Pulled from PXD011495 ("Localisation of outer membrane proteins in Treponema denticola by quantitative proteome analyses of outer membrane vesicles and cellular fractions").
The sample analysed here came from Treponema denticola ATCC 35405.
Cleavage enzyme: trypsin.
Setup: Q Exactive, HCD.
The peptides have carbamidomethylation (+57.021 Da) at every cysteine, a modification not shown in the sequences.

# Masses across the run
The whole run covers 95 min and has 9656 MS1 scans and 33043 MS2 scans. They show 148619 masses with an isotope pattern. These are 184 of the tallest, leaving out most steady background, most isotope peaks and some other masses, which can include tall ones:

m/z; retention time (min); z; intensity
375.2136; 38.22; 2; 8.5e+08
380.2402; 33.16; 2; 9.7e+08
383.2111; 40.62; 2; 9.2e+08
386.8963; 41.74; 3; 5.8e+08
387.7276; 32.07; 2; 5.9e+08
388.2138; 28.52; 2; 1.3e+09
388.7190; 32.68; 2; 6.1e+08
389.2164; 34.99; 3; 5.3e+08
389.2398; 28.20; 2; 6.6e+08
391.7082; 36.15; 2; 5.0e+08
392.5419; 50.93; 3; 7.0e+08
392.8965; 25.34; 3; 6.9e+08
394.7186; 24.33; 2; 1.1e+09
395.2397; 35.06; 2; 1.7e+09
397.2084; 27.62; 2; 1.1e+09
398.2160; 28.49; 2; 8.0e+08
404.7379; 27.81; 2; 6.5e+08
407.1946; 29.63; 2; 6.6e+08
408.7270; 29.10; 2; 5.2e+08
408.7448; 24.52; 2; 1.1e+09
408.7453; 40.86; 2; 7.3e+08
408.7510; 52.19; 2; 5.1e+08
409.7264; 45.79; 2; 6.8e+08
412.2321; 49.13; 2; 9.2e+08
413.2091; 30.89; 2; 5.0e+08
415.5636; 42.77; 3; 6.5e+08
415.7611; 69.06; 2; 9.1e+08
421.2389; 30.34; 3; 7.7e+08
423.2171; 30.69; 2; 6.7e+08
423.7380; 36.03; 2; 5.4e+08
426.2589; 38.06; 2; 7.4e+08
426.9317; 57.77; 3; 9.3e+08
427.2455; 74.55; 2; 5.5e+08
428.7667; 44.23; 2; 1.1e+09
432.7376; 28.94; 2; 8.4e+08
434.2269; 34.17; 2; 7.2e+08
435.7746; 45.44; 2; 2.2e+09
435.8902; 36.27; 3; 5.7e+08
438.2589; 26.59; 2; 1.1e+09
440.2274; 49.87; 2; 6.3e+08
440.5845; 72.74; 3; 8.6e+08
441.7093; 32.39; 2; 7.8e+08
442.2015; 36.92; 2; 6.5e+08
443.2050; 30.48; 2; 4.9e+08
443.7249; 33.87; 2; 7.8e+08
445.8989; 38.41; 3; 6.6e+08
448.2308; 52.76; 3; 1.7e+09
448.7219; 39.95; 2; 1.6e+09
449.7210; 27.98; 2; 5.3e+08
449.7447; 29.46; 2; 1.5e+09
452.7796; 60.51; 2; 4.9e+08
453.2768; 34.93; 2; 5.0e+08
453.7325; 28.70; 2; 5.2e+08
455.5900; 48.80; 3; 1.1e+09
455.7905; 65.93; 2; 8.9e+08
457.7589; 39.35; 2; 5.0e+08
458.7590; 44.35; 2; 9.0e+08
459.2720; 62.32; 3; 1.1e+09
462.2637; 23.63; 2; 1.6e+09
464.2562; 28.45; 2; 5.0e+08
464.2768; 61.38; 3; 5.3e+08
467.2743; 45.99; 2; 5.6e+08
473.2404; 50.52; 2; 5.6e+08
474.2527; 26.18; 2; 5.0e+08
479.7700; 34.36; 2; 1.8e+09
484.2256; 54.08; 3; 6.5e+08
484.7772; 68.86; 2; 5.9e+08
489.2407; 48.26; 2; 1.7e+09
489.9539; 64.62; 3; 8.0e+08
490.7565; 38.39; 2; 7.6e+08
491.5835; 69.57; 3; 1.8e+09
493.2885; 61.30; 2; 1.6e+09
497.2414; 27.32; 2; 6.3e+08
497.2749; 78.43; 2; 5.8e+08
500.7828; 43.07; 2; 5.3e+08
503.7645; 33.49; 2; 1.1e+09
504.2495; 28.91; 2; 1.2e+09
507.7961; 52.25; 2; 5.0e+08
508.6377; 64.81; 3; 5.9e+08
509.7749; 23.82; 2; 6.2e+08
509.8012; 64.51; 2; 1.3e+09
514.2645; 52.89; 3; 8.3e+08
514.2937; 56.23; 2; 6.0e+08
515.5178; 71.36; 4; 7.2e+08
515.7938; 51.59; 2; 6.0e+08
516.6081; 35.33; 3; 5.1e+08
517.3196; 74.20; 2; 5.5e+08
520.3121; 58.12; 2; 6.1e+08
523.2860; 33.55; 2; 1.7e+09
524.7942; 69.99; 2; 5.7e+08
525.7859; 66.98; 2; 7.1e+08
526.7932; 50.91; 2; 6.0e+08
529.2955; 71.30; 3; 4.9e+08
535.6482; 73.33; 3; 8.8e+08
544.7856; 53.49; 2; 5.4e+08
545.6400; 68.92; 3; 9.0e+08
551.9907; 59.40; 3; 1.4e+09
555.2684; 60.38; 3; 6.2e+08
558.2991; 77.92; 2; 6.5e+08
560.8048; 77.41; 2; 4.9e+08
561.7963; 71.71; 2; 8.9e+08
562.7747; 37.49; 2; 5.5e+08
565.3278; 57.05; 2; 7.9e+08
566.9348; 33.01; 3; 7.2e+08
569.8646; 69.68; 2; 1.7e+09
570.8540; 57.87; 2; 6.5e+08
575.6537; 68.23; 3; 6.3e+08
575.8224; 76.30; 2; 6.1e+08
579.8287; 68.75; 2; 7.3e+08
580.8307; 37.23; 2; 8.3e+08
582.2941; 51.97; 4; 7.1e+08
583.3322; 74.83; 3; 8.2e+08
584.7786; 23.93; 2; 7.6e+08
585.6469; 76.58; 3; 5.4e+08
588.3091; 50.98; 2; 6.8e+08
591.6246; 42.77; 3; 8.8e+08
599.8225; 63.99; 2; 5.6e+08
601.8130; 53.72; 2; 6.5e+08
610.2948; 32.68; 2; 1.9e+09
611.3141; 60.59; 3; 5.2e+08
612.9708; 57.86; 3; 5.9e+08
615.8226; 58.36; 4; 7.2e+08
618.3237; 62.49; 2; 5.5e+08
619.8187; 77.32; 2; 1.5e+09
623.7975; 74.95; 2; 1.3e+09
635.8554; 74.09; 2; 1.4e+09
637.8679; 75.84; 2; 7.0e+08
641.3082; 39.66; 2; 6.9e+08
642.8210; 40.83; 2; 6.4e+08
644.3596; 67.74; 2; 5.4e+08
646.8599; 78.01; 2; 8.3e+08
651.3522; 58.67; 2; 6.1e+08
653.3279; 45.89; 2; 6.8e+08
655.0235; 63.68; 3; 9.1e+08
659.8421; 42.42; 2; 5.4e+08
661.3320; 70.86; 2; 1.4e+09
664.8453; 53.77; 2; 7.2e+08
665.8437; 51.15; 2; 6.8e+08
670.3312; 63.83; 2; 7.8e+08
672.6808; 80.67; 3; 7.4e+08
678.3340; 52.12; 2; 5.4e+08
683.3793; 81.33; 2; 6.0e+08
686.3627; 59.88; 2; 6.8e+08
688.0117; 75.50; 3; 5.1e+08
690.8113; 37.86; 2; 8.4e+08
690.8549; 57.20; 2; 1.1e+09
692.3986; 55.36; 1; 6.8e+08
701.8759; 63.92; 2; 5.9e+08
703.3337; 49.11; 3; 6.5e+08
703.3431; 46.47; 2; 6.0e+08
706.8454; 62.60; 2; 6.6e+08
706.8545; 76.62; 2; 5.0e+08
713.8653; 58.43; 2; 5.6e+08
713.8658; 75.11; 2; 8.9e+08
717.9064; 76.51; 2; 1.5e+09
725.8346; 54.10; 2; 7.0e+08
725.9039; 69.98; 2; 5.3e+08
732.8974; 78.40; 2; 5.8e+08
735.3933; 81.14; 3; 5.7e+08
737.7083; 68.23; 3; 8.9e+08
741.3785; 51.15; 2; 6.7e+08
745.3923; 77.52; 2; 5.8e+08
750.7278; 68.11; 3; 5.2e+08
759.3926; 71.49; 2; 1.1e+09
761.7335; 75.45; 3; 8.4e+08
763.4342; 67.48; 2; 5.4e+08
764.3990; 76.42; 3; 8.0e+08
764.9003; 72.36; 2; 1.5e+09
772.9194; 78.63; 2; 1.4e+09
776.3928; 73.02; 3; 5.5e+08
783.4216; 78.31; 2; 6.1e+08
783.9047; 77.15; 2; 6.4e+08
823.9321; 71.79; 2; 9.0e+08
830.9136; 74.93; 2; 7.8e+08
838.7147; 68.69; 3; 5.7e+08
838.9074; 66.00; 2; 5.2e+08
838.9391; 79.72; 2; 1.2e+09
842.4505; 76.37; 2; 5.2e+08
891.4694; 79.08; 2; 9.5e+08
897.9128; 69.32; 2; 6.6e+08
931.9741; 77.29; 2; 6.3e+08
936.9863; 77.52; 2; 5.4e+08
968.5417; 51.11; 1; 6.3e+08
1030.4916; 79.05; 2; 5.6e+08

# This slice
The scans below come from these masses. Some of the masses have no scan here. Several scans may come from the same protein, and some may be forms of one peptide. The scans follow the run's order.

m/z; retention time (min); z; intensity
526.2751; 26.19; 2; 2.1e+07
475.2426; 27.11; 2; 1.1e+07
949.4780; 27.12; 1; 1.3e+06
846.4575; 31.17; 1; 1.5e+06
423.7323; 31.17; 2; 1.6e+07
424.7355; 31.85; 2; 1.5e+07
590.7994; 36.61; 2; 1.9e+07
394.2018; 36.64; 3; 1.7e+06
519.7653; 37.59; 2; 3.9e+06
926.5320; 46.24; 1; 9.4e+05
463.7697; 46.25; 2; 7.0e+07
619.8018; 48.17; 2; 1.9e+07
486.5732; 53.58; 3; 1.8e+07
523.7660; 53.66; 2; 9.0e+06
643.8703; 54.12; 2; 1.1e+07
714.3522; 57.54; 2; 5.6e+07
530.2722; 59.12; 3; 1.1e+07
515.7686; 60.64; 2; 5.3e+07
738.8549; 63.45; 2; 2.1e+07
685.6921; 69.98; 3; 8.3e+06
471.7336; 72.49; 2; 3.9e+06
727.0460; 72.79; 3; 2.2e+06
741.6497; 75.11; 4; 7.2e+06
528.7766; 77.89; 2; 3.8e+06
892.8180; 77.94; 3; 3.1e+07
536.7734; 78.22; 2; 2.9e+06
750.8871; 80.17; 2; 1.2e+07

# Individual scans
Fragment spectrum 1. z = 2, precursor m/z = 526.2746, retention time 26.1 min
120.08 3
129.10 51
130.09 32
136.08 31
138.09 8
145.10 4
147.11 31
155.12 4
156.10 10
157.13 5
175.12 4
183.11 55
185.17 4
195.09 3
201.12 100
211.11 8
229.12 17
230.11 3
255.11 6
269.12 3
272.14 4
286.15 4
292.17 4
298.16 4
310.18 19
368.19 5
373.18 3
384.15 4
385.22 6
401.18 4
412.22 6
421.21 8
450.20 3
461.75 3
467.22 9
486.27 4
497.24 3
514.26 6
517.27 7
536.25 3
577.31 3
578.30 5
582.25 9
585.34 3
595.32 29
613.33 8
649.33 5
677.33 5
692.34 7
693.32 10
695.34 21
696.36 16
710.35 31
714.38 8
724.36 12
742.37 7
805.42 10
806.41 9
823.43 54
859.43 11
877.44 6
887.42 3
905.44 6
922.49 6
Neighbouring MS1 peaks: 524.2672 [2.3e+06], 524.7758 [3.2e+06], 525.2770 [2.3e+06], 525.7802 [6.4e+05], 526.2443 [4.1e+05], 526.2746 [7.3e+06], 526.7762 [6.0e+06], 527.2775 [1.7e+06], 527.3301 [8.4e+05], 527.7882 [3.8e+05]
Ion assignments:
147.11,y1+
310.18,y2+
595.32,y4+
298.16,y4++
710.35,y5+
823.43,y6+
412.22,y6++
922.49,y7+
461.75,y7++
229.12,b2+
613.33,b5+
742.37,b6+
905.44,b7+
129.10,y1-H2O+
130.09,y1-NH3+
292.17,y2-H2O+
421.21,y3-H2O+
577.31,y4-H2O+
578.30,y4-NH3+
692.34,y5-H2O+
693.32,y5-NH3+
805.42,y6-H2O+
806.41,y6-NH3+
211.11,b2-H2O+
724.36,b6-H2O+
887.42,b7-H2O+
201.12,a2+
585.34,a5+
714.38,a6+
877.44,a7+
517.27,p-H2O++
272.14,internal DR
286.15,internal RE
385.22,internal IDR
401.18,internal DRE
514.26,internal IDRE
136.08,Imm-Y
Top hit: EVIDREYK
Estimated probability: 99%
Also possible: none
From: Small ribosomal subunit protein uS13 (rpsM, Q73PL0)

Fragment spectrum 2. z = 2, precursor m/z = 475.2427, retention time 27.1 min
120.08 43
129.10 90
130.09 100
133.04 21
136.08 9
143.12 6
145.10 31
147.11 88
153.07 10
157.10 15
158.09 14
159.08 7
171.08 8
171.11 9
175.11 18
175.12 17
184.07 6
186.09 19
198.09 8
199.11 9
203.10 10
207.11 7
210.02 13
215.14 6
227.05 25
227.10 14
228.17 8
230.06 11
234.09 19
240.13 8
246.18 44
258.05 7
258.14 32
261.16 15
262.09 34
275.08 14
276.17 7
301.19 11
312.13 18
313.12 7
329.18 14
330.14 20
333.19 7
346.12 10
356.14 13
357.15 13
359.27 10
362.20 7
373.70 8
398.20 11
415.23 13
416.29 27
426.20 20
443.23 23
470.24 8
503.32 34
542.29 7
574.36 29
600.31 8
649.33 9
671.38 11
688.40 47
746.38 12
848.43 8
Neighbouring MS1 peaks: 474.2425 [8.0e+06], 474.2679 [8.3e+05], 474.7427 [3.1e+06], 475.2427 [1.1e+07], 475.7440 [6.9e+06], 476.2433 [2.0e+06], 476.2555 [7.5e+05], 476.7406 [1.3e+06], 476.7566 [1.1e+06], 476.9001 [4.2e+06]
Ion assignments:
147.11,y1+
246.18,y2+
359.27,y3+
416.29,y4+
503.32,y5+
574.36,y6+
688.40,y7+
848.43,y8+
262.09,b2+
129.10,y1-H2O+
130.09,y1-NH3+
228.17,y2-H2O+
671.38,y7-NH3+
234.09,a2+
240.13,internal SGL-H2O
258.14,internal SGL
329.18,internal ASGL
330.14,internal NASG
346.12,internal CNA
133.04,Imm-C(cam)
Top hit: TCNASGLVK
Estimated probability: 99%
Also possible: none
From: Glycerophosphoryl diester phosphodiesterase family protein (TDE_0957, Q73P42)

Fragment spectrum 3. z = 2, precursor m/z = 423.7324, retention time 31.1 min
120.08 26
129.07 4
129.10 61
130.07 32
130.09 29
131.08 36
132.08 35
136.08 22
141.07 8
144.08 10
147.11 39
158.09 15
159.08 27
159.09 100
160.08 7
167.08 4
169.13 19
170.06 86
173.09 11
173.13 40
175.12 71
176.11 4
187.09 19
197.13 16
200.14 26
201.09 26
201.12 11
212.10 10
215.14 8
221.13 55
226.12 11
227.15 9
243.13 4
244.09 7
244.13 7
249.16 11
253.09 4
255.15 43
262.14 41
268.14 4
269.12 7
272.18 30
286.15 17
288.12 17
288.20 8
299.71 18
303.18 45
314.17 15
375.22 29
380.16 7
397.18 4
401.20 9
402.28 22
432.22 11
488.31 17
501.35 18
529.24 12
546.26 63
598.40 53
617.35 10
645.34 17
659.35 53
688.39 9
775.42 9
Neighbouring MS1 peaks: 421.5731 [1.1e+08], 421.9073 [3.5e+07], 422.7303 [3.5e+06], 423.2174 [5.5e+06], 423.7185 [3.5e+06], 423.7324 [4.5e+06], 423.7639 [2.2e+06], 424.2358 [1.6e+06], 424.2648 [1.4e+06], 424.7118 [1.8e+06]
Ion assignments:
147.11,y1+
262.14,y2+
375.22,y3+
488.31,y4+
617.35,y5+
688.39,y6+
775.42,y7+
159.08,b2+
129.10,y1-H2O+
130.09,y1-NH3+
244.13,y2-H2O+
141.07,b2-H2O+
212.10,b3-H2O+
131.08,a2+
Top hit: ASAEILDK
Estimated probability: 99%
Also possible: none
From: Flavin reductase like domain-containing protein (TDE_2093, Q73KX4)

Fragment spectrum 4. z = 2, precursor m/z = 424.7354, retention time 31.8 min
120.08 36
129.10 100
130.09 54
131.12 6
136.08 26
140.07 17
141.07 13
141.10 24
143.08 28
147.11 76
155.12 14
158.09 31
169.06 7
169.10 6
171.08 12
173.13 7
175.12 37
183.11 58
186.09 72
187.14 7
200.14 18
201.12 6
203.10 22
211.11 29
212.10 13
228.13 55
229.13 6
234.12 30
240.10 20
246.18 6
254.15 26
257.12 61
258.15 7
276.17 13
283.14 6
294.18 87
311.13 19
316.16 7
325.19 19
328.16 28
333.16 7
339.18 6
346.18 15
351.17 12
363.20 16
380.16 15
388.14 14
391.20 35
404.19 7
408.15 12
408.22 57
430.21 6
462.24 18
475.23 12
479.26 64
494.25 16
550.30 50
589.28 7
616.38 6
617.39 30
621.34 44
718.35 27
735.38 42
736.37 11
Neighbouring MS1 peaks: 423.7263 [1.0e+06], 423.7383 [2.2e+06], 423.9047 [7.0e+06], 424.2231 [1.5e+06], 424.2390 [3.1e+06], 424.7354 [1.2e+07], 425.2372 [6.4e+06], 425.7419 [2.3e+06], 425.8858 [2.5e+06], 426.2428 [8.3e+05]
Ion assignments:
147.11,y1+
294.18,y2+
408.22,y3+
479.26,y4+
550.30,y5+
621.34,y6+
735.38,y7+
228.13,b2+
129.10,y1-H2O+
130.09,y1-NH3+
276.17,y2-H2O+
391.20,y3-NH3+
462.24,y4-NH3+
718.35,y7-NH3+
211.11,b2-NH3+
200.14,a2+
143.08,internal AA
158.09,internal NA-CO
186.09,internal NA
257.12,internal NAA
328.16,internal NAAA
333.16,internal ANF
404.19,internal AANF
120.08,Imm-F
Top hit: INAAANFK
Estimated probability: 99%
Also possible: none
From: Glycerophosphoryl diester phosphodiesterase family protein (TDE_0957, Q73P42)

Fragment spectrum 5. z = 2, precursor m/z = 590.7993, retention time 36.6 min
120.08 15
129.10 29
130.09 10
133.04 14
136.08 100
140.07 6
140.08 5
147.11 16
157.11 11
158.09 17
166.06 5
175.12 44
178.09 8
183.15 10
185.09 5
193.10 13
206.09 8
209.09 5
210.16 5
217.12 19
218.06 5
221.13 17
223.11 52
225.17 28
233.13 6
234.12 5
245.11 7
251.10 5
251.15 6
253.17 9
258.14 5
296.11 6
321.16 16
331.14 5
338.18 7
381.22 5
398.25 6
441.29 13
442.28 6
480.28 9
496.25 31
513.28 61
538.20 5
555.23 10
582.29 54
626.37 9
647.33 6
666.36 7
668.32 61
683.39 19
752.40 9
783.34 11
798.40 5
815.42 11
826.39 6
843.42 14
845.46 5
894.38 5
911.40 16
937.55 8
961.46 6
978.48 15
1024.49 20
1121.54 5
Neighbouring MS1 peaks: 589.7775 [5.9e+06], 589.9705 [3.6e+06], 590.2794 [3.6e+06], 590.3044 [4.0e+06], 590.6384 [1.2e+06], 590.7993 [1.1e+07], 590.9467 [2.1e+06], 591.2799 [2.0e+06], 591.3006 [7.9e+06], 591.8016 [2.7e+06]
Ion assignments:
175.12,y1+
338.18,y2+
555.23,y4+
668.32,y5+
783.34,y6+
911.40,y7+
1024.49,y8+
398.25,b3+
513.28,b4+
626.37,b5+
683.39,b6+
843.42,b7+
157.11,y1-H2O+
158.09,y1-NH3+
321.16,y2-NH3+
894.38,y7-NH3+
253.17,b2-NH3+
381.22,b3-NH3+
496.25,b4-NH3+
666.36,b6-NH3+
826.39,b7-NH3+
815.42,a7+
582.29,p-NH3++
218.06,internal GC
331.14,internal IGC
133.04,Imm-C(cam)
136.08,Imm-Y
Top hit: RLQDIGCYR
Estimated probability: 99%
Also possible: none
From: Small ribosomal subunit protein uS13 (rpsM, Q73PL0)

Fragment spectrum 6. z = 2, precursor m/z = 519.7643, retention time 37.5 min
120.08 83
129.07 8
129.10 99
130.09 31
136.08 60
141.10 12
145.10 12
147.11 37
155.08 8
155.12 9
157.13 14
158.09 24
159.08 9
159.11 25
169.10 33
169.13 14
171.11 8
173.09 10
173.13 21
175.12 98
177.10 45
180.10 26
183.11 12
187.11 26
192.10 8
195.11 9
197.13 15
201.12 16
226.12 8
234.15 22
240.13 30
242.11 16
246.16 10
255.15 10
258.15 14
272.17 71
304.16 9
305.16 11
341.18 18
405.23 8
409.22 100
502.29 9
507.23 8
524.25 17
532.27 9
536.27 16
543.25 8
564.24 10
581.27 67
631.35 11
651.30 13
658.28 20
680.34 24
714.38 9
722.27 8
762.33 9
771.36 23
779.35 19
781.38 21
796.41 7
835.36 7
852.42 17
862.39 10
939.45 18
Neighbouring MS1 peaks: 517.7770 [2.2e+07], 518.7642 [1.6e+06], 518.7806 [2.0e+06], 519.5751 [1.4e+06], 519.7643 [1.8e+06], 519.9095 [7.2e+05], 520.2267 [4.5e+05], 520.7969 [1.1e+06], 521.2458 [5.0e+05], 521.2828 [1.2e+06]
Ion assignments:
175.12,y1+
409.22,y3+
524.25,y4+
581.27,y5+
680.34,y6+
781.38,y7+
852.42,y8+
939.45,y9+
187.11,b2+
258.15,b3+
158.09,y1-NH3+
305.16,y2-NH3+
564.24,y5-NH3+
169.10,b2-H2O+
240.13,b3-H2O+
341.18,b4-H2O+
159.11,a2+
145.10,internal AT-CO
155.08,internal AT-H2O
159.08,internal SA
173.09,internal AT
173.13,internal TV-CO
183.11,internal TV-H2O
201.12,internal TV
120.08,Imm-F
Top hit: VSATVGDSFR
Estimated probability: 99%
Also possible: none
From: Large ribosomal subunit protein bL21 (rplU, Q73LW1)

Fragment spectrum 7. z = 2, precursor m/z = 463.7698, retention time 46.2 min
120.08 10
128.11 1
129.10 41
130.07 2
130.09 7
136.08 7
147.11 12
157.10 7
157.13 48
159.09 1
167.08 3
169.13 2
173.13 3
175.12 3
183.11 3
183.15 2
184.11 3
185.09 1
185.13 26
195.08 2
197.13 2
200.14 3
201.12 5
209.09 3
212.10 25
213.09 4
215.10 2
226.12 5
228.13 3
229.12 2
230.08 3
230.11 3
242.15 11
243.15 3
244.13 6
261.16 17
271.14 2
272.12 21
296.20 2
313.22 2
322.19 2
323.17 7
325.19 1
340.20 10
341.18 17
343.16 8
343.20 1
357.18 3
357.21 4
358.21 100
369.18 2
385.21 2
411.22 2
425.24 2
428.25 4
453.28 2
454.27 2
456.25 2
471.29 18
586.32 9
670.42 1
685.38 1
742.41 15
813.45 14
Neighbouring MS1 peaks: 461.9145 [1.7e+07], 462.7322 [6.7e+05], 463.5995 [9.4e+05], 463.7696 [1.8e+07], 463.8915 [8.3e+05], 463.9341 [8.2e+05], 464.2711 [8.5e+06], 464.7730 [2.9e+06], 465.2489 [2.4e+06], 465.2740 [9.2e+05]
Ion assignments:
147.11,y1+
261.16,y2+
358.21,y3+
471.29,y4+
586.32,y5+
685.38,y6+
343.20,y6++
742.41,y7+
813.45,y8+
185.13,b2+
242.15,b3+
456.25,b5+
129.10,y1-H2O+
130.09,y1-NH3+
243.15,y2-H2O+
244.13,y2-NH3+
340.20,y3-H2O+
341.18,y3-NH3+
453.28,y4-H2O+
454.27,y4-NH3+
157.13,a2+
428.25,a5+
157.10,internal GV
184.11,internal PN-CO
201.12,internal DL-CO
212.10,internal PN
215.10,internal VD
228.13,internal AGV
229.12,internal DL
272.12,internal GVD
325.19,internal LPN
343.16,internal AGVD
385.21,internal GVDL
425.24,internal VDLP
Top hit: IAGVDLPNK
Estimated probability: 99%
Also possible: none
From: Small ribosomal subunit protein uS13 (rpsM, Q73PL0)

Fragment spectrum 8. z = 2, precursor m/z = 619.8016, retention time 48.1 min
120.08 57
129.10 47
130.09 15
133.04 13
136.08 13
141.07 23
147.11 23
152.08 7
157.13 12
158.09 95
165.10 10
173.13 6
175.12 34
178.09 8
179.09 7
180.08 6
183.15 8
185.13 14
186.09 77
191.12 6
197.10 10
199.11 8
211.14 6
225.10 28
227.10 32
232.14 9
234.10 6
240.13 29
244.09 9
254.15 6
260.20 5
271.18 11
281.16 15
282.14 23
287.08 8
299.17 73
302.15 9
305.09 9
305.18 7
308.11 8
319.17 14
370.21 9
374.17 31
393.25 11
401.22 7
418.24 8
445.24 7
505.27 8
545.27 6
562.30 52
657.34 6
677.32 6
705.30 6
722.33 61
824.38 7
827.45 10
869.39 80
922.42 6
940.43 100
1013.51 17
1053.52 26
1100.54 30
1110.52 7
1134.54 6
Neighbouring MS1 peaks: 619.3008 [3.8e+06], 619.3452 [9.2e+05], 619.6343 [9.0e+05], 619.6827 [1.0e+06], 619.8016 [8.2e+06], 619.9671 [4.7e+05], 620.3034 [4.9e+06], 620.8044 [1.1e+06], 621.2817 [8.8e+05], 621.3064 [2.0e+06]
Ion assignments:
175.12,y1+
232.14,y2+
319.17,y3+
418.24,y4+
505.27,y5+
562.30,y6+
722.33,y7+
869.39,y8+
940.43,y9+
1053.52,y10+
186.09,b2+
299.17,b3+
370.21,b4+
302.15,y3-NH3+
401.22,y4-NH3+
545.27,y6-NH3+
705.30,y7-NH3+
922.42,y9-H2O+
281.16,b3-H2O+
282.14,b3-NH3+
158.09,a2+
271.18,a3+
157.13,internal AL-CO
185.13,internal AL
287.08,internal CGS-H2O
305.09,internal CGS
308.11,internal FC
120.08,Imm-F
133.04,Imm-C(cam)
Top hit: NALAFCGSVSGR
Estimated probability: 99%
Also possible: none
From: Flavin reductase like domain-containing protein (TDE_2093, Q73KX4)

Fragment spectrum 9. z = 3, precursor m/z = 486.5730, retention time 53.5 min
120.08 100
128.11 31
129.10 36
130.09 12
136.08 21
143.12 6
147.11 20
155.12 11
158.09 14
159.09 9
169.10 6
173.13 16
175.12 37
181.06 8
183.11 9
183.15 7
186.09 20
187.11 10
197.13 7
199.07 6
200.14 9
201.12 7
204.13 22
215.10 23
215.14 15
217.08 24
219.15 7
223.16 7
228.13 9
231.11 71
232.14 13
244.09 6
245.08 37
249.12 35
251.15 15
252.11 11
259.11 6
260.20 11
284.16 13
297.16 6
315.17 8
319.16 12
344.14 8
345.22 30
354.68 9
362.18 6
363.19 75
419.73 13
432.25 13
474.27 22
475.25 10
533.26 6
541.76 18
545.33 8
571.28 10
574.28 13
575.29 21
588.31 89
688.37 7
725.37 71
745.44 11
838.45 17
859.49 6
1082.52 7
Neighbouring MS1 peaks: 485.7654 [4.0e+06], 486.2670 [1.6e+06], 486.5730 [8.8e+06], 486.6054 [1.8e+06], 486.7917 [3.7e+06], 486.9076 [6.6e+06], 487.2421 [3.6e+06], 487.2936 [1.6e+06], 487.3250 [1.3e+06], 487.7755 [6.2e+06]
Ion assignments:
175.12,y1+
345.22,y3+
474.27,y4+
588.31,y5+
725.37,y6+
363.19,y6++
838.45,y7+
419.73,y7++
1082.52,y9+
541.76,y9++
158.09,y1-NH3+
571.28,y5-NH3+
354.68,y6-NH3++
475.25,y8-H2O++
533.26,y9-NH3++
259.11,b2-H2O+
249.12,a2+
187.11,internal VD-CO
215.10,internal VD
217.08,internal DE-CO
223.16,internal LH-CO
244.09,internal NE
245.08,internal DE
251.15,internal LH
252.11,internal HN
344.14,internal VDE
120.08,Imm-F
Top hit: EFVDELHNEGLR
Estimated probability: 99%
Also possible: none
From: Glycerophosphoryl diester phosphodiesterase family protein (TDE_0957, Q73P42)
Probable co-eluting peptide: INSLILDGK, charge 2, m/z 486.79; its peaks: y1+ 147.11, y2+ 204.13, b2+ 228.13, b3+ 315.17, y3+ 319.16, y4+ 432.25, y5+ 545.33, y7+ 745.44, y8+ 859.49

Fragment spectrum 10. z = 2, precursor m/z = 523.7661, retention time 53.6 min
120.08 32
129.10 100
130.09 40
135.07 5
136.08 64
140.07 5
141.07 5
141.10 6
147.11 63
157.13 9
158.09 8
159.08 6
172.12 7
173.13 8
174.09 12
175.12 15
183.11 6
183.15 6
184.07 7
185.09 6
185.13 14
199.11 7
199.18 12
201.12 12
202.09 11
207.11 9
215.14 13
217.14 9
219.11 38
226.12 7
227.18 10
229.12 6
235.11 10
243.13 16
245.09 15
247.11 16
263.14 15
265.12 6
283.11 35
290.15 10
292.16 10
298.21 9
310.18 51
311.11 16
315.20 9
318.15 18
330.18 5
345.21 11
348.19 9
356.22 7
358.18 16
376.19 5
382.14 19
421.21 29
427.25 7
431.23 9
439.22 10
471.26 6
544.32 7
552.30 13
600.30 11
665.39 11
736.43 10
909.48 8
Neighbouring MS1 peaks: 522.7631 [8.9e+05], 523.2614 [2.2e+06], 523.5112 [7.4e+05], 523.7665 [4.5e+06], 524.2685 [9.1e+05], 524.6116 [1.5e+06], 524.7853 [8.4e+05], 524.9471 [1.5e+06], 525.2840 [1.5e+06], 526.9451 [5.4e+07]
Ion assignments:
147.11,y1+
310.18,y2+
439.22,y3+
552.30,y4+
665.39,y5+
736.43,y6+
311.11,b2+
382.14,b3+
129.10,y1-H2O+
130.09,y1-NH3+
292.16,y2-H2O+
421.21,y3-H2O+
247.11,b2-CH4SO+
318.15,b3-CH4SO+
431.23,b4-CH4SO+
544.32,b5-CH4SO+
283.11,a2+
298.21,internal ALI
348.19,internal YAL
356.22,internal LIE
427.25,internal ALIE
136.08,Imm-Y
Top hit: M(+15.99)YALIEYK
Estimated probability: 99%
Also possible: none
From: Large ribosomal subunit protein bL21 (rplU, Q73LW1)

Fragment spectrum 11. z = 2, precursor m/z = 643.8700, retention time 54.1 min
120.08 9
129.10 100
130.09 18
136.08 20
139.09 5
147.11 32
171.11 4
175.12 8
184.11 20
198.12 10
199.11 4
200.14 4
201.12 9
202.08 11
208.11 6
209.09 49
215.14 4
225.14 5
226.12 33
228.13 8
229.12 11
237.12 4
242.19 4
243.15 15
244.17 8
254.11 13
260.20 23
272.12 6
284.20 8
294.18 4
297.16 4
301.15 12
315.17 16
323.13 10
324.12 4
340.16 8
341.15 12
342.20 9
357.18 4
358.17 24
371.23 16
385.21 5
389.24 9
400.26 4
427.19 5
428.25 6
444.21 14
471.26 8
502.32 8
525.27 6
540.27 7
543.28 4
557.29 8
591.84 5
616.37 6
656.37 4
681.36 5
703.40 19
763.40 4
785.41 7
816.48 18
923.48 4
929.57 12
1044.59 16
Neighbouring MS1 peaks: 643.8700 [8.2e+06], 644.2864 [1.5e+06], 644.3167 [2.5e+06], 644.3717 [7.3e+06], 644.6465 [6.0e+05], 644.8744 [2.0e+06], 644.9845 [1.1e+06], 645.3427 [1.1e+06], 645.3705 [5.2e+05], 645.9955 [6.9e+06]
Ion assignments:
147.11,y1+
260.20,y2+
389.24,y3+
502.32,y4+
616.37,y5+
703.40,y6+
816.48,y7+
929.57,y8+
1044.59,y9+
243.15,b2+
358.17,b3+
471.26,b4+
785.41,b7+
129.10,y1-H2O+
130.09,y1-NH3+
242.19,y2-H2O+
371.23,y3-H2O+
225.14,b2-H2O+
226.12,b2-NH3+
340.16,b3-H2O+
341.15,b3-NH3+
297.16,internal ISN-H2O
315.17,internal ISN
342.20,internal DII
357.18,internal NIE
428.25,internal IISN
444.21,internal SNIE
Top hit: NKDIISNIELK
Estimated probability: 99%
Also possible: none
From: Glycerophosphoryl diester phosphodiesterase family protein (TDE_0957, Q73P42)

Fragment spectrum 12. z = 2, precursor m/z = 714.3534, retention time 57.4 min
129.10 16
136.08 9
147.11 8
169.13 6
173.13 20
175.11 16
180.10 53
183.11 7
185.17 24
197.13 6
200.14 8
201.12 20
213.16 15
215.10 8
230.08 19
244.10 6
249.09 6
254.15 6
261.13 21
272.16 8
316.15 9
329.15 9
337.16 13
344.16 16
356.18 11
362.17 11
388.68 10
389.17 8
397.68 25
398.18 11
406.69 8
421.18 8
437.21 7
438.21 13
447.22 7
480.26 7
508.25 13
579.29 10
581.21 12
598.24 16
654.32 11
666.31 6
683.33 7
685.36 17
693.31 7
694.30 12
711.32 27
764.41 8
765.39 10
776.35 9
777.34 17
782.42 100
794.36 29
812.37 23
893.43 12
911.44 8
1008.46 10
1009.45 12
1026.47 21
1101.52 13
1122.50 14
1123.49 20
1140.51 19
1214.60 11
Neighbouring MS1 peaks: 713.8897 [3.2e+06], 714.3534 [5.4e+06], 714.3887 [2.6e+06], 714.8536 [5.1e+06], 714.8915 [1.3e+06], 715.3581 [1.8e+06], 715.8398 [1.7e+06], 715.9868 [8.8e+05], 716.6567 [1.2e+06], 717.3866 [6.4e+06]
Ion assignments:
175.11,y2+
337.16,b3+
438.21,b4+
598.24,b5+
711.32,b6+
812.37,b7+
406.69,b7++
911.44,b8+
1026.47,b9+
1140.51,b10+
421.18,b4-NH3+
581.21,b5-NH3+
693.31,b6-H2O+
694.30,b6-NH3+
794.36,b7-H2O+
397.68,b7-H2O++
398.18,b7-NH3++
893.43,b8-H2O+
447.22,b8-H2O++
1008.46,b9-H2O+
1009.45,b9-NH3+
1122.50,b10-H2O+
1123.49,b10-NH3+
683.33,a6+
316.15,internal TVD
329.15,internal VDN
Top hit: QAHTCITVDNIVG
Estimated probability: 99%
Also possible: none
From: Large ribosomal subunit protein bL21 (rplU, Q73LW1)

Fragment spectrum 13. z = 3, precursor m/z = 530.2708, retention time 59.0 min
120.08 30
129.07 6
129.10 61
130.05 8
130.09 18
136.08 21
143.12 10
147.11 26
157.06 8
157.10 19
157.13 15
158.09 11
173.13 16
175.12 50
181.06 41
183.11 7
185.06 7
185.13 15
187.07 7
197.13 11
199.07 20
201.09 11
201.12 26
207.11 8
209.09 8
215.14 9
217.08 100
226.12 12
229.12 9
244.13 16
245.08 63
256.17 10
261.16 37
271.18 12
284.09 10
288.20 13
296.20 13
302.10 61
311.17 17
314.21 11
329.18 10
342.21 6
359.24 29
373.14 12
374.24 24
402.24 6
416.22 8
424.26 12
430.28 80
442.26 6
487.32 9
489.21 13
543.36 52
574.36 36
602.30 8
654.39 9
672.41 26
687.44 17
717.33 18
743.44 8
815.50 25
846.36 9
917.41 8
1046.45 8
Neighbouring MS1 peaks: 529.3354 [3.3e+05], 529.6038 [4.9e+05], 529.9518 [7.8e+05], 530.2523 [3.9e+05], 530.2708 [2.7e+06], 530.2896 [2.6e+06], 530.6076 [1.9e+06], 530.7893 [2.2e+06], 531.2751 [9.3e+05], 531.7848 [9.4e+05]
Ion assignments:
175.12,y1+
288.20,y2+
359.24,y3+
430.28,y4+
543.36,y5+
672.41,y6+
743.44,y7+
489.21,b4+
602.30,b5+
717.33,b6+
846.36,b7+
917.41,b8+
1046.45,b9+
158.09,y1-NH3+
271.18,y2-NH3+
342.21,y3-NH3+
654.39,y6-H2O+
256.17,internal LAA
Top hit: KMNDLDEAELAAIR
Estimated probability: 99%
Also possible: none
From: Small ribosomal subunit protein uS13 (rpsM, Q73PL0)

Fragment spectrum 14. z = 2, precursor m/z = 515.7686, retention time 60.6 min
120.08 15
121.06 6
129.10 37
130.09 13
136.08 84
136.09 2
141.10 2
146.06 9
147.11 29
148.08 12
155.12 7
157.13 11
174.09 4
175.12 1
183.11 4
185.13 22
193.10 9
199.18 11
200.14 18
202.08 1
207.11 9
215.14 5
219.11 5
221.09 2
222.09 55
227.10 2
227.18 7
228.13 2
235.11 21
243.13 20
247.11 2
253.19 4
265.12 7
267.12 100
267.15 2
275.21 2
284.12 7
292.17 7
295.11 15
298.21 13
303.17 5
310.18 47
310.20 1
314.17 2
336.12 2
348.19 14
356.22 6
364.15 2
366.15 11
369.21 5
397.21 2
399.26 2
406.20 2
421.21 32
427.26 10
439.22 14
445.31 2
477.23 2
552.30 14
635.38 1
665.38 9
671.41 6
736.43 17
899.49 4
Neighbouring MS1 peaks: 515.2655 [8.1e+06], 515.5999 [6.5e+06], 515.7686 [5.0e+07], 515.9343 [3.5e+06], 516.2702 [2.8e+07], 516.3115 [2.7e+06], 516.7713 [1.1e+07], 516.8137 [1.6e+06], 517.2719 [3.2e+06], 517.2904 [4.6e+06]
Compared with scan 10, the neutral mass is about 16.00 Da lighter. Shared peaks include that scan's y1+, y2+, y3+, y4+, y5+ and y6+. Shifted by that mass: scan 10's b2+ to 295.11, b3+ to 366.15.
Ion assignments:
147.11,y1+
310.18,y2+
439.22,y3+
552.30,y4+
665.38,y5+
736.43,y6+
899.49,y7+
295.11,b2+
366.15,b3+
129.10,y1-H2O+
130.09,y1-NH3+
292.17,y2-H2O+
421.21,y3-H2O+
267.12,a2+
157.13,internal AL-CO
185.13,internal AL
199.18,internal LI-CO
207.11,internal YA-CO
215.14,internal IE-CO
227.18,internal LI
235.11,internal YA
243.13,internal IE
298.21,internal ALI
348.19,internal YAL
356.22,internal LIE
406.20,internal IEY
427.26,internal ALIE
136.08,Imm-Y
Top hit: MYALIEYK
Estimated probability: 99%
Also possible: none
From: Large ribosomal subunit protein bL21 (rplU, Q73LW1)

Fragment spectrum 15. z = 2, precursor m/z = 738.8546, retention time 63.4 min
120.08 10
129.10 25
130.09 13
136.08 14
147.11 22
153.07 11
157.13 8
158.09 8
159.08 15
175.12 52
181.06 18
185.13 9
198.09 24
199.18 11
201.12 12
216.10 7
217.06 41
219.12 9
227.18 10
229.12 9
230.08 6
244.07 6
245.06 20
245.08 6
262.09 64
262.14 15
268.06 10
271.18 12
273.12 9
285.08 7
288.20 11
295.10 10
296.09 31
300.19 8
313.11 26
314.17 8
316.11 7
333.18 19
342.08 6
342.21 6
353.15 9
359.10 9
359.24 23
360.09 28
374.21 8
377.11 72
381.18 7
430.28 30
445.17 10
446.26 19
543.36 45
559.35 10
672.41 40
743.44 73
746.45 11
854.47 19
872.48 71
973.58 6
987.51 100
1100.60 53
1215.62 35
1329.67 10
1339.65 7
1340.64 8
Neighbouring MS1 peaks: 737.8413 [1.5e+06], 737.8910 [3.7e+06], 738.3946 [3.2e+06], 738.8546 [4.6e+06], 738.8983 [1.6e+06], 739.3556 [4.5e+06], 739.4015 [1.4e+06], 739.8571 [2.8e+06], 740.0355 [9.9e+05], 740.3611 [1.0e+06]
Compared with scan 13, the neutral mass is about 112.10 Da lighter. Recurring here: that scan's y1+, y2+, y3+, y4+, y5+, y6+ and y7+. Shifted by that mass: that scan's b4+ to 377.11 (b3+ here).
Ion assignments:
175.12,y1+
288.20,y2+
359.24,y3+
430.28,y4+
543.36,y5+
672.41,y6+
743.44,y7+
872.48,y8+
987.51,y9+
1100.60,y10+
1215.62,y11+
1329.67,y12+
262.09,b2+
377.11,b3+
158.09,y1-NH3+
271.18,y2-NH3+
342.21,y3-NH3+
854.47,y8-H2O+
198.09,b2-CH4SO+
244.07,b2-H2O+
245.06,b2-NH3+
313.11,b3-CH4SO+
359.10,b3-H2O+
360.09,b3-NH3+
157.13,internal LA-CO
185.13,internal LA
201.12,internal DL-CO
229.12,internal DL
230.08,internal ND
245.08,internal DE
314.17,internal AEL
316.11,internal DEA
Top hit: M(+15.99)NDLDEAELAAIR
Estimated probability: 99%
Also possible: none
From: Small ribosomal subunit protein uS13 (rpsM, Q73PL0)
Probable co-eluting peptide: TGNTENLSVILADK, charge 2, m/z 737.89; its peaks: y1+ 147.11, b2+ 159.08, y2+ 262.14, b3+ 273.12, y3+ 333.18, y4+ 446.26, y5+ 559.35

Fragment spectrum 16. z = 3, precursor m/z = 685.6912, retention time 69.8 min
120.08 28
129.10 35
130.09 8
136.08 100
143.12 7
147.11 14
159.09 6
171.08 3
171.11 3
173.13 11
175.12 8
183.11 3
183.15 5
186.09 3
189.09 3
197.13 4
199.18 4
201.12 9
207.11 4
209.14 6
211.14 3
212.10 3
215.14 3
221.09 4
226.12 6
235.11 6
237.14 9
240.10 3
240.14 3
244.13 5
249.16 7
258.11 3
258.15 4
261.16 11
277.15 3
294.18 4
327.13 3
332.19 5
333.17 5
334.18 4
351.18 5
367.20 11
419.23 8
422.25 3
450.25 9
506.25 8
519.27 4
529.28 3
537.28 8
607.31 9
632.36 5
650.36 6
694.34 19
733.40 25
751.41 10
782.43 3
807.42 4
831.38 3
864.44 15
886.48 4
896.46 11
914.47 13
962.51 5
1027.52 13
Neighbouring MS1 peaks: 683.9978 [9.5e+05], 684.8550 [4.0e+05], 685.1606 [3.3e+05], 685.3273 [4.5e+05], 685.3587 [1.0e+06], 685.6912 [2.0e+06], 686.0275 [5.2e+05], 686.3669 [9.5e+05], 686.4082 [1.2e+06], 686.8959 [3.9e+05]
Ion assignments:
147.11,y1+
261.16,y2+
332.19,y3+
419.23,y4+
607.31,y6+
694.34,y7+
807.42,y8+
864.44,y9+
237.14,b2+
351.18,b3+
450.25,b4+
537.28,b5+
650.36,b6+
751.41,b7+
914.47,b8+
129.10,y1-H2O+
130.09,y1-NH3+
244.13,y2-NH3+
333.17,b3-H2O+
519.27,b5-H2O+
632.36,b6-H2O+
733.40,b7-H2O+
367.20,b7-H2O++
896.46,b8-H2O+
209.14,a2+
422.25,a4+
886.48,a8+
143.12,internal GI-CO
171.08,internal ST-H2O
171.11,internal GI
173.13,internal SL-CO
183.11,internal SL-H2O
186.09,internal AN
189.09,internal ST
197.13,internal LT-H2O
201.12,internal SL
215.14,internal LT
221.09,internal YG
240.14,internal GIS-H2O
258.15,internal GIS
334.18,internal IYG
136.08,Imm-Y
Top hit: HVNVSLTYIYGISTSSANK isolated at M+1
Estimated probability: 99%
Also possible: none
From: Small ribosomal subunit protein uS13 (rpsM, Q73PL0)

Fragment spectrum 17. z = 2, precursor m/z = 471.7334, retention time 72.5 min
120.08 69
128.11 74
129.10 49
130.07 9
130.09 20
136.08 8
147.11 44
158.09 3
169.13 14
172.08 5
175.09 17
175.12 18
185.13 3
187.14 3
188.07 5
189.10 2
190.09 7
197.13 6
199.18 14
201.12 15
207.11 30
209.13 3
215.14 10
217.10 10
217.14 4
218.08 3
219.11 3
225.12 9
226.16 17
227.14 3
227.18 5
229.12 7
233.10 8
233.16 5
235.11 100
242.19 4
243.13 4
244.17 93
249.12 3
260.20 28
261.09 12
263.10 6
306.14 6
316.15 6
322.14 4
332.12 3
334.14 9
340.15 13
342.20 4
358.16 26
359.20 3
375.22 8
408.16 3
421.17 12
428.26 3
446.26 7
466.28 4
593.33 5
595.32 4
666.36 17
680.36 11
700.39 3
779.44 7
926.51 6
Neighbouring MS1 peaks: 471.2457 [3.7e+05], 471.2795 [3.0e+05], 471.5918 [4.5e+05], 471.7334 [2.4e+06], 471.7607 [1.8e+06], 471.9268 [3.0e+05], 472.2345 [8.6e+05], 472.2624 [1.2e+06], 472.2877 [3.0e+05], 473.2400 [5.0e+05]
Ion assignments:
147.11,y1+
260.20,y2+
375.22,y3+
446.26,y4+
593.33,y5+
680.36,y6+
263.10,b2+
129.10,y1-H2O+
130.09,y1-NH3+
242.19,y2-H2O+
332.12,b3-H2O+
235.11,a2+
322.14,a3+
306.14,internal SFA
334.14,internal FAD
421.17,internal SFAD
120.08,Imm-F
Top hit: DFSFADLK
Estimated probability: 99%
Also possible: none
From: Glycerophosphoryl diester phosphodiesterase family protein (TDE_0957, Q73P42)

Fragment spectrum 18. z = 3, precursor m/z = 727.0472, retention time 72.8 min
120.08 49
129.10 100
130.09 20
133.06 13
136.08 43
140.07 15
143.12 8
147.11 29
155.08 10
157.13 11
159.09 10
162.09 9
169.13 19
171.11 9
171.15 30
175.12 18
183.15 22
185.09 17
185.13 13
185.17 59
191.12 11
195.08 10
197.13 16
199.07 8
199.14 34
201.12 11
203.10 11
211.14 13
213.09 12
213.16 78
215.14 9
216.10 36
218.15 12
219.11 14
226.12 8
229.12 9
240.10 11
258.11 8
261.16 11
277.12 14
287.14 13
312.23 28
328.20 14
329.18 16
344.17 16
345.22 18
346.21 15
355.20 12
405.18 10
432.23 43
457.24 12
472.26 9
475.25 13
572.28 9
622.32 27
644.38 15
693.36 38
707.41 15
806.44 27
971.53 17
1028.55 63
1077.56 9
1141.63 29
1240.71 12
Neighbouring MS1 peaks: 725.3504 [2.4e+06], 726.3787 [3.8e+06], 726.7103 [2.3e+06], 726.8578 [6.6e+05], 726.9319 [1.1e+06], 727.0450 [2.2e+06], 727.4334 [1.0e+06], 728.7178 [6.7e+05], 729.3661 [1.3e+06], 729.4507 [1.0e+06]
Ion assignments:
147.11,y1+
218.15,y2+
346.21,y3+
475.25,y4+
622.32,y5+
693.36,y6+
806.44,y7+
1077.56,y10+
129.10,y1-H2O+
130.09,y1-NH3+
201.12,y2-NH3+
328.20,y3-H2O+
329.18,y3-NH3+
457.24,y4-H2O+
213.09,b2-H2O+
707.41,b7-H2O+
203.10,a2+
344.17,internal PVM(+15.99)
405.18,internal FEQ
472.26,internal KPVM(+15.99)
572.28,internal PVM(+15.99)LD
120.08,Imm-F
Top hit: ETGLKPVM(+15.99)LDDGVIAFEQAK isolated at M+2
Estimated probability: 90%
Also possible: none
From: Flavin reductase like domain-containing protein (TDE_2093, Q73KX4)

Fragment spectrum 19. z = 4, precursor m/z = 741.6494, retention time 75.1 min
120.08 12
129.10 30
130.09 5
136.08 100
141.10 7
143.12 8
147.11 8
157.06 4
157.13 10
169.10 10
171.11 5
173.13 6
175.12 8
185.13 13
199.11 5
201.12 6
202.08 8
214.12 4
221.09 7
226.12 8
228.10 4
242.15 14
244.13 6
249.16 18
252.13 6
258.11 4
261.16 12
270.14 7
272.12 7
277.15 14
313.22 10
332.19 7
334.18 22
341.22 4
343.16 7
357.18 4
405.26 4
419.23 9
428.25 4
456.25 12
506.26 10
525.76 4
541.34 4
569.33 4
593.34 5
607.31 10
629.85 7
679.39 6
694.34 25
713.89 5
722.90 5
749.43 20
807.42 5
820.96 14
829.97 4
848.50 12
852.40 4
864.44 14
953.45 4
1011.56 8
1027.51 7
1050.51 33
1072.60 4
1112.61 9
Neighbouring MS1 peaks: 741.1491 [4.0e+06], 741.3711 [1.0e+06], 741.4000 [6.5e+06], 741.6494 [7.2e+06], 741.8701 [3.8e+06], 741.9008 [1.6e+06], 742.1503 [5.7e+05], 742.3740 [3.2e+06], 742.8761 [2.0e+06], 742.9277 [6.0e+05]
Ion assignments:
147.11,y1+
261.16,y2+
332.19,y3+
419.23,y4+
506.26,y5+
607.31,y6+
694.34,y7+
807.42,y8+
864.44,y9+
1027.51,y10+
185.13,b2+
242.15,b3+
341.22,b4+
456.25,b5+
569.33,b6+
629.85,b12++
679.39,b13++
722.90,b14++
829.97,b16++
129.10,y1-H2O+
130.09,y1-NH3+
244.13,y2-NH3+
713.89,b14-H2O++
820.96,b16-H2O++
157.13,a2+
313.22,a4+
428.25,a5+
541.34,a6+
143.12,internal GI-CO
171.11,internal GI
173.13,internal SL-CO
201.12,internal SL
214.12,internal VN
221.09,internal YG
249.16,internal YI-CO
272.12,internal GVD
277.15,internal YI
334.18,internal IYG
343.16,internal AGVD
136.08,Imm-Y
Top hit: IAGVDLPNKHVNVSLTYIYGISTSSANK isolated at M+2
Estimated probability: 99%
Also possible: none
From: Small ribosomal subunit protein uS13 (rpsM, Q73PL0)

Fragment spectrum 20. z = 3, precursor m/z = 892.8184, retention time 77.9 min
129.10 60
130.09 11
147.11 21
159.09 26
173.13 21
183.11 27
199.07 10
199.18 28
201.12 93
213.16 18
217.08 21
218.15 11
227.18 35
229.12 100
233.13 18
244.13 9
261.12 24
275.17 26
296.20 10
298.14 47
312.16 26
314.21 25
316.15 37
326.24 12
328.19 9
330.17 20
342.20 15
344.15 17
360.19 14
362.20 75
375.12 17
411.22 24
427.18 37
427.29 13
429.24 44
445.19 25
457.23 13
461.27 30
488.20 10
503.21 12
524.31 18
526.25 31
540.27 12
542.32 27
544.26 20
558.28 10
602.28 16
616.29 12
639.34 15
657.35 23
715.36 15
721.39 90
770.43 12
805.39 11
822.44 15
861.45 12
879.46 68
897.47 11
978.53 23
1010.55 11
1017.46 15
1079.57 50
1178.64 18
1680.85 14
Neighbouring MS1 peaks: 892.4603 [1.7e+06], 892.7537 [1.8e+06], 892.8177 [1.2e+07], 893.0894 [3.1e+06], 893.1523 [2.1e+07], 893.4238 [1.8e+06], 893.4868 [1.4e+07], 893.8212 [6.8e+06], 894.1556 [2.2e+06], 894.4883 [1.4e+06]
Ion assignments:
147.11,y1+
218.15,y2+
275.17,y3+
362.20,y4+
461.27,y5+
721.39,y7+
822.44,y8+
879.46,y9+
978.53,y10+
1079.57,y11+
1178.64,y12+
1680.85,y17+
897.47,y18++
1010.55,y20++
229.12,b2+
342.20,b3+
457.23,b4+
558.28,b5+
657.35,b6+
770.43,b7+
129.10,y1-H2O+
130.09,y1-NH3+
861.45,y9-H2O+
540.27,b5-H2O+
639.34,b6-H2O+
201.12,a2+
314.21,a3+
429.24,a4+
199.07,internal DT-H2O
199.18,internal LL-CO
213.16,internal VL
217.08,internal DT
227.18,internal LL
233.13,internal PY-CO
244.13,internal DK
261.12,internal PY
298.14,internal DTV-H2O
312.16,internal IDT-H2O
316.15,internal DTV
326.24,internal VLL
330.17,internal IDT
344.15,internal DID
360.19,internal PYV
375.12,internal SDGD
427.29,internal TVLL
445.19,internal DIDT
Top hit: IDIDTVLLISDGDKVTVGTPYVSGAK
Estimated probability: 99%
Also possible: none
From: Large ribosomal subunit protein bL21 (rplU, Q73LW1)

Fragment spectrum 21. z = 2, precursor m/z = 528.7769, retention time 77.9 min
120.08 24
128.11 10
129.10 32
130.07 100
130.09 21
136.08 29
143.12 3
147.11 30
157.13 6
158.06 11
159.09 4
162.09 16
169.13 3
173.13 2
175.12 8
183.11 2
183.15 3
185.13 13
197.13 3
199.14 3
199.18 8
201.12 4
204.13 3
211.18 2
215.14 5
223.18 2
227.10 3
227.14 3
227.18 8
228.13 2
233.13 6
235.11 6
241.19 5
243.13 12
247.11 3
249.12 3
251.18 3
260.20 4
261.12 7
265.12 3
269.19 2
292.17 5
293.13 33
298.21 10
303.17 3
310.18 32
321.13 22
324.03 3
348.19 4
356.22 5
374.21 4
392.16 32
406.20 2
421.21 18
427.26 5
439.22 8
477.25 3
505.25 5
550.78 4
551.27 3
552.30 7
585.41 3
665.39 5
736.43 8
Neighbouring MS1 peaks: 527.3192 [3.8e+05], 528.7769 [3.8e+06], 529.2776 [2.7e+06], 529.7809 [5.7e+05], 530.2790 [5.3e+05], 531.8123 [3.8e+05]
Compared with scan 14, the neutral mass is about 26.02 Da heavier. Shared peaks include that scan's y1+, y2+, y3+, y4+, y5+ and y6+. Moved by the same mass: scan 14's b2+ to 321.13, b3+ to 392.16.
Ion assignments:
147.11,y1+
310.18,y2+
439.22,y3+
552.30,y4+
665.39,y5+
736.43,y6+
158.06,b1+
321.13,b2+
392.16,b3+
505.25,b4+
129.10,y1-H2O+
130.09,y1-NH3+
292.17,y2-H2O+
421.21,y3-H2O+
130.07,a1+
293.13,a2+
157.13,internal AL-CO
185.13,internal AL
199.18,internal LI-CO
215.14,internal IE-CO
227.18,internal LI
235.11,internal YA
243.13,internal IE
298.21,internal ALI
348.19,internal YAL
356.22,internal LIE
406.20,internal IEY
427.26,internal ALIE
136.08,Imm-Y
Top hit: (+26.02)-MYALIEYK
Estimated probability: 90%
Also possible: none
From: Large ribosomal subunit protein bL21 (rplU, Q73LW1)

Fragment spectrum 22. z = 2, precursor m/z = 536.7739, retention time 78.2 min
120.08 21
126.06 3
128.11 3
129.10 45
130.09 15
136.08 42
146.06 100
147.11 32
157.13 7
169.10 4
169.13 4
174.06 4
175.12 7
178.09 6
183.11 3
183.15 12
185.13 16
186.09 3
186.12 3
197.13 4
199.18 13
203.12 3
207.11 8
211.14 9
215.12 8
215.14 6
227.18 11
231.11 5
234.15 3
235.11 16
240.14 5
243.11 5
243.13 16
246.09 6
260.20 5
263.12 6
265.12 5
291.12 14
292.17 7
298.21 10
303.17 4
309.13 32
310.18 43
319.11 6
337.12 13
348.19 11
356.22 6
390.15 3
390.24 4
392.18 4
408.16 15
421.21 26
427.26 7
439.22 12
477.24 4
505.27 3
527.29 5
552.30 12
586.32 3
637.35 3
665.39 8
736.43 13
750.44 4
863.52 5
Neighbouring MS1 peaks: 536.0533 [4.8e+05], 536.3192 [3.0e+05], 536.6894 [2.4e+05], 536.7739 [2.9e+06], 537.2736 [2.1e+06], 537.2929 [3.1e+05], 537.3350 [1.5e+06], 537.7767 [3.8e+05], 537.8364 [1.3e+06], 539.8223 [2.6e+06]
Relative to scan 14, the neutral mass is about 42.01 Da heavier. Shared peaks include that scan's y1+, y2+, y3+, y4+, y5+ and y6+. Shifted by that mass: scan 14's b2+ to 337.12, b3+ to 408.16.
Ion assignments:
147.11,y1+
310.18,y2+
439.22,y3+
552.30,y4+
665.39,y5+
736.43,y6+
174.06,b1+
337.12,b2+
408.16,b3+
129.10,y1-H2O+
130.09,y1-NH3+
292.17,y2-H2O+
421.21,y3-H2O+
319.11,b2-H2O+
390.15,b3-H2O+
146.06,a1+
309.13,a2+
157.13,internal AL-CO
185.13,internal AL
199.18,internal LI-CO
207.11,internal YA-CO
215.14,internal IE-CO
227.18,internal LI
235.11,internal YA
243.13,internal IE
298.21,internal ALI
348.19,internal YAL
356.22,internal LIE
427.26,internal ALIE
136.08,Imm-Y
Top hit: (+42.01)-MYALIEYK
Estimated probability: 99%
Also possible: none
From: Large ribosomal subunit protein bL21 (rplU, Q73LW1)

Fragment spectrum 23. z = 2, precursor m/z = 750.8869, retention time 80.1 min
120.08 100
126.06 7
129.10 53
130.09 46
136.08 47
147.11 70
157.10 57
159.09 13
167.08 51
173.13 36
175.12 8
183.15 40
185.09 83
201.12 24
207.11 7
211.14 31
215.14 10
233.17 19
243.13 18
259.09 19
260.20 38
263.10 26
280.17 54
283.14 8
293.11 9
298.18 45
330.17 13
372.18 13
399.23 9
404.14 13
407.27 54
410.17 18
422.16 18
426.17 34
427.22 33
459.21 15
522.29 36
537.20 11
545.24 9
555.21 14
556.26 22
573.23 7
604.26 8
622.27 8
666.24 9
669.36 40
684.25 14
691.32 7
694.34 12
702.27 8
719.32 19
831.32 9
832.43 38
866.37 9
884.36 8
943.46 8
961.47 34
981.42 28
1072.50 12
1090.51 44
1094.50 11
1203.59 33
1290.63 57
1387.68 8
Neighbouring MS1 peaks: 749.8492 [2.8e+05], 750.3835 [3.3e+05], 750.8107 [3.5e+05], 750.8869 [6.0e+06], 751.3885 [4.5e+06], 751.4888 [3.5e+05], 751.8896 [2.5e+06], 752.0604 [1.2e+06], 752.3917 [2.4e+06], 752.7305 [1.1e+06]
Ion assignments:
147.11,y1+
260.20,y2+
407.27,y3+
522.29,y4+
669.36,y5+
832.43,y6+
961.47,y7+
1090.51,y8+
1203.59,y9+
1290.63,y10+
1387.68,y11+
694.34,y11++
211.14,b2+
298.18,b3+
1094.50,b9+
129.10,y1-H2O+
130.09,y1-NH3+
943.46,y7-H2O+
1072.50,y8-H2O+
280.17,b3-H2O+
183.15,a2+
157.10,internal PS-CO
167.08,internal PS-H2O
173.13,internal SL-CO
185.09,internal PS
201.12,internal SL
215.14,internal LE-CO
243.13,internal LE
259.09,internal EE
263.10,internal FD
293.11,internal EY
330.17,internal SLE
372.18,internal LEE
404.14,internal EEY-H2O
410.17,internal FDF
422.16,internal EEY
426.17,internal YFD
427.22,internal PSLE
459.21,internal SLEE
555.21,internal EYFD
556.26,internal PSLEE
573.23,internal YFDF
719.32,internal PSLEEY
120.08,Imm-F
136.08,Imm-Y
Top hit: IPSLEEYFDFIK
Estimated probability: 99%
Also possible: none
From: Glycerophosphoryl diester phosphodiesterase family protein (TDE_0957, Q73P42)

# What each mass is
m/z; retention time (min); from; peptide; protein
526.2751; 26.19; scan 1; EVIDREYK; rpsM
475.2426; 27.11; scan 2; TCNASGLVK; Glycerophosphoryl diester phosphodiesterase family protein (Q73P42)
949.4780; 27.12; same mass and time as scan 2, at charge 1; TCNASGLVK; Glycerophosphoryl diester phosphodiesterase family protein (Q73P42)
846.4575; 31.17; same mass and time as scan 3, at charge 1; ASAEILDK; Flavin reductase like domain-containing protein (Q73KX4)
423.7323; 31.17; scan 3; ASAEILDK; Flavin reductase like domain-containing protein (Q73KX4)
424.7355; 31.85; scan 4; INAAANFK; Glycerophosphoryl diester phosphodiesterase family protein (Q73P42)
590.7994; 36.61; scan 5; RLQDIGCYR; rpsM
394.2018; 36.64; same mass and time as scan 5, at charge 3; RLQDIGCYR; rpsM
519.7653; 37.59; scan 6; VSATVGDSFR; rplU
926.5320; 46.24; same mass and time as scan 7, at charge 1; IAGVDLPNK; rpsM
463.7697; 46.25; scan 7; IAGVDLPNK; rpsM
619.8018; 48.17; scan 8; NALAFCGSVSGR; Flavin reductase like domain-containing protein (Q73KX4)
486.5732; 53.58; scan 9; EFVDELHNEGLR; Glycerophosphoryl diester phosphodiesterase family protein (Q73P42)
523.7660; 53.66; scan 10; M(+15.99)YALIEYK; rplU
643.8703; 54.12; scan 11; NKDIISNIELK; Glycerophosphoryl diester phosphodiesterase family protein (Q73P42)
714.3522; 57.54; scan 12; QAHTCITVDNIVG; rplU
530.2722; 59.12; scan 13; KMNDLDEAELAAIR; rpsM
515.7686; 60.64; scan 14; MYALIEYK; rplU
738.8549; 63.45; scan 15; M(+15.99)NDLDEAELAAIR; rpsM
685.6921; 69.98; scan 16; HVNVSLTYIYGISTSSANK isolated at M+1; rpsM
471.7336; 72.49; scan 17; DFSFADLK; Glycerophosphoryl diester phosphodiesterase family protein (Q73P42)
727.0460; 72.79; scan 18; ETGLKPVM(+15.99)LDDGVIAFEQAK isolated at M+2; Flavin reductase like domain-containing protein (Q73KX4)
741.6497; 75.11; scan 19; IAGVDLPNKHVNVSLTYIYGISTSSANK isolated at M+2; rpsM
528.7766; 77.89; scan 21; (+26.02)-MYALIEYK; rplU
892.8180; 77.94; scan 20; IDIDTVLLISDGDKVTVGTPYVSGAK; rplU
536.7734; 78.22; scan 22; (+42.01)-MYALIEYK; rplU
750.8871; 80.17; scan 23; IPSLEEYFDFIK; Glycerophosphoryl diester phosphodiesterase family protein (Q73P42)

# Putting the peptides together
- Scans 1, 5, 7, 13, 15, 16 and 19: 7 peptides of Small ribosomal subunit protein uS13 (rpsM, Q73PL0). These scans cover residues 4-31, 43-64 and 79-87 of its 121 residues.
- Scans 2, 4, 9, 11, 17 and 23: 6 peptides of Glycerophosphoryl diester phosphodiesterase family protein (TDE_0957, Q73P42). These scans cover residues 58-74, 76-83, 98-120 and 201-212 of its 247 residues.
- Scans 3, 8 and 18: 3 peptides of Flavin reductase like domain-containing protein (TDE_2093, Q73KX4). These scans cover residues 4-11, 93-104 and 111-130 of its 177 residues.
- Scans 6, 10, 12, 14, 20, 21 and 22: 4 peptides of Large ribosomal subunit protein bL21 (rplU, Q73LW1). These scans cover residues 1-8, 33-68 and 91-103 of its 103 residues.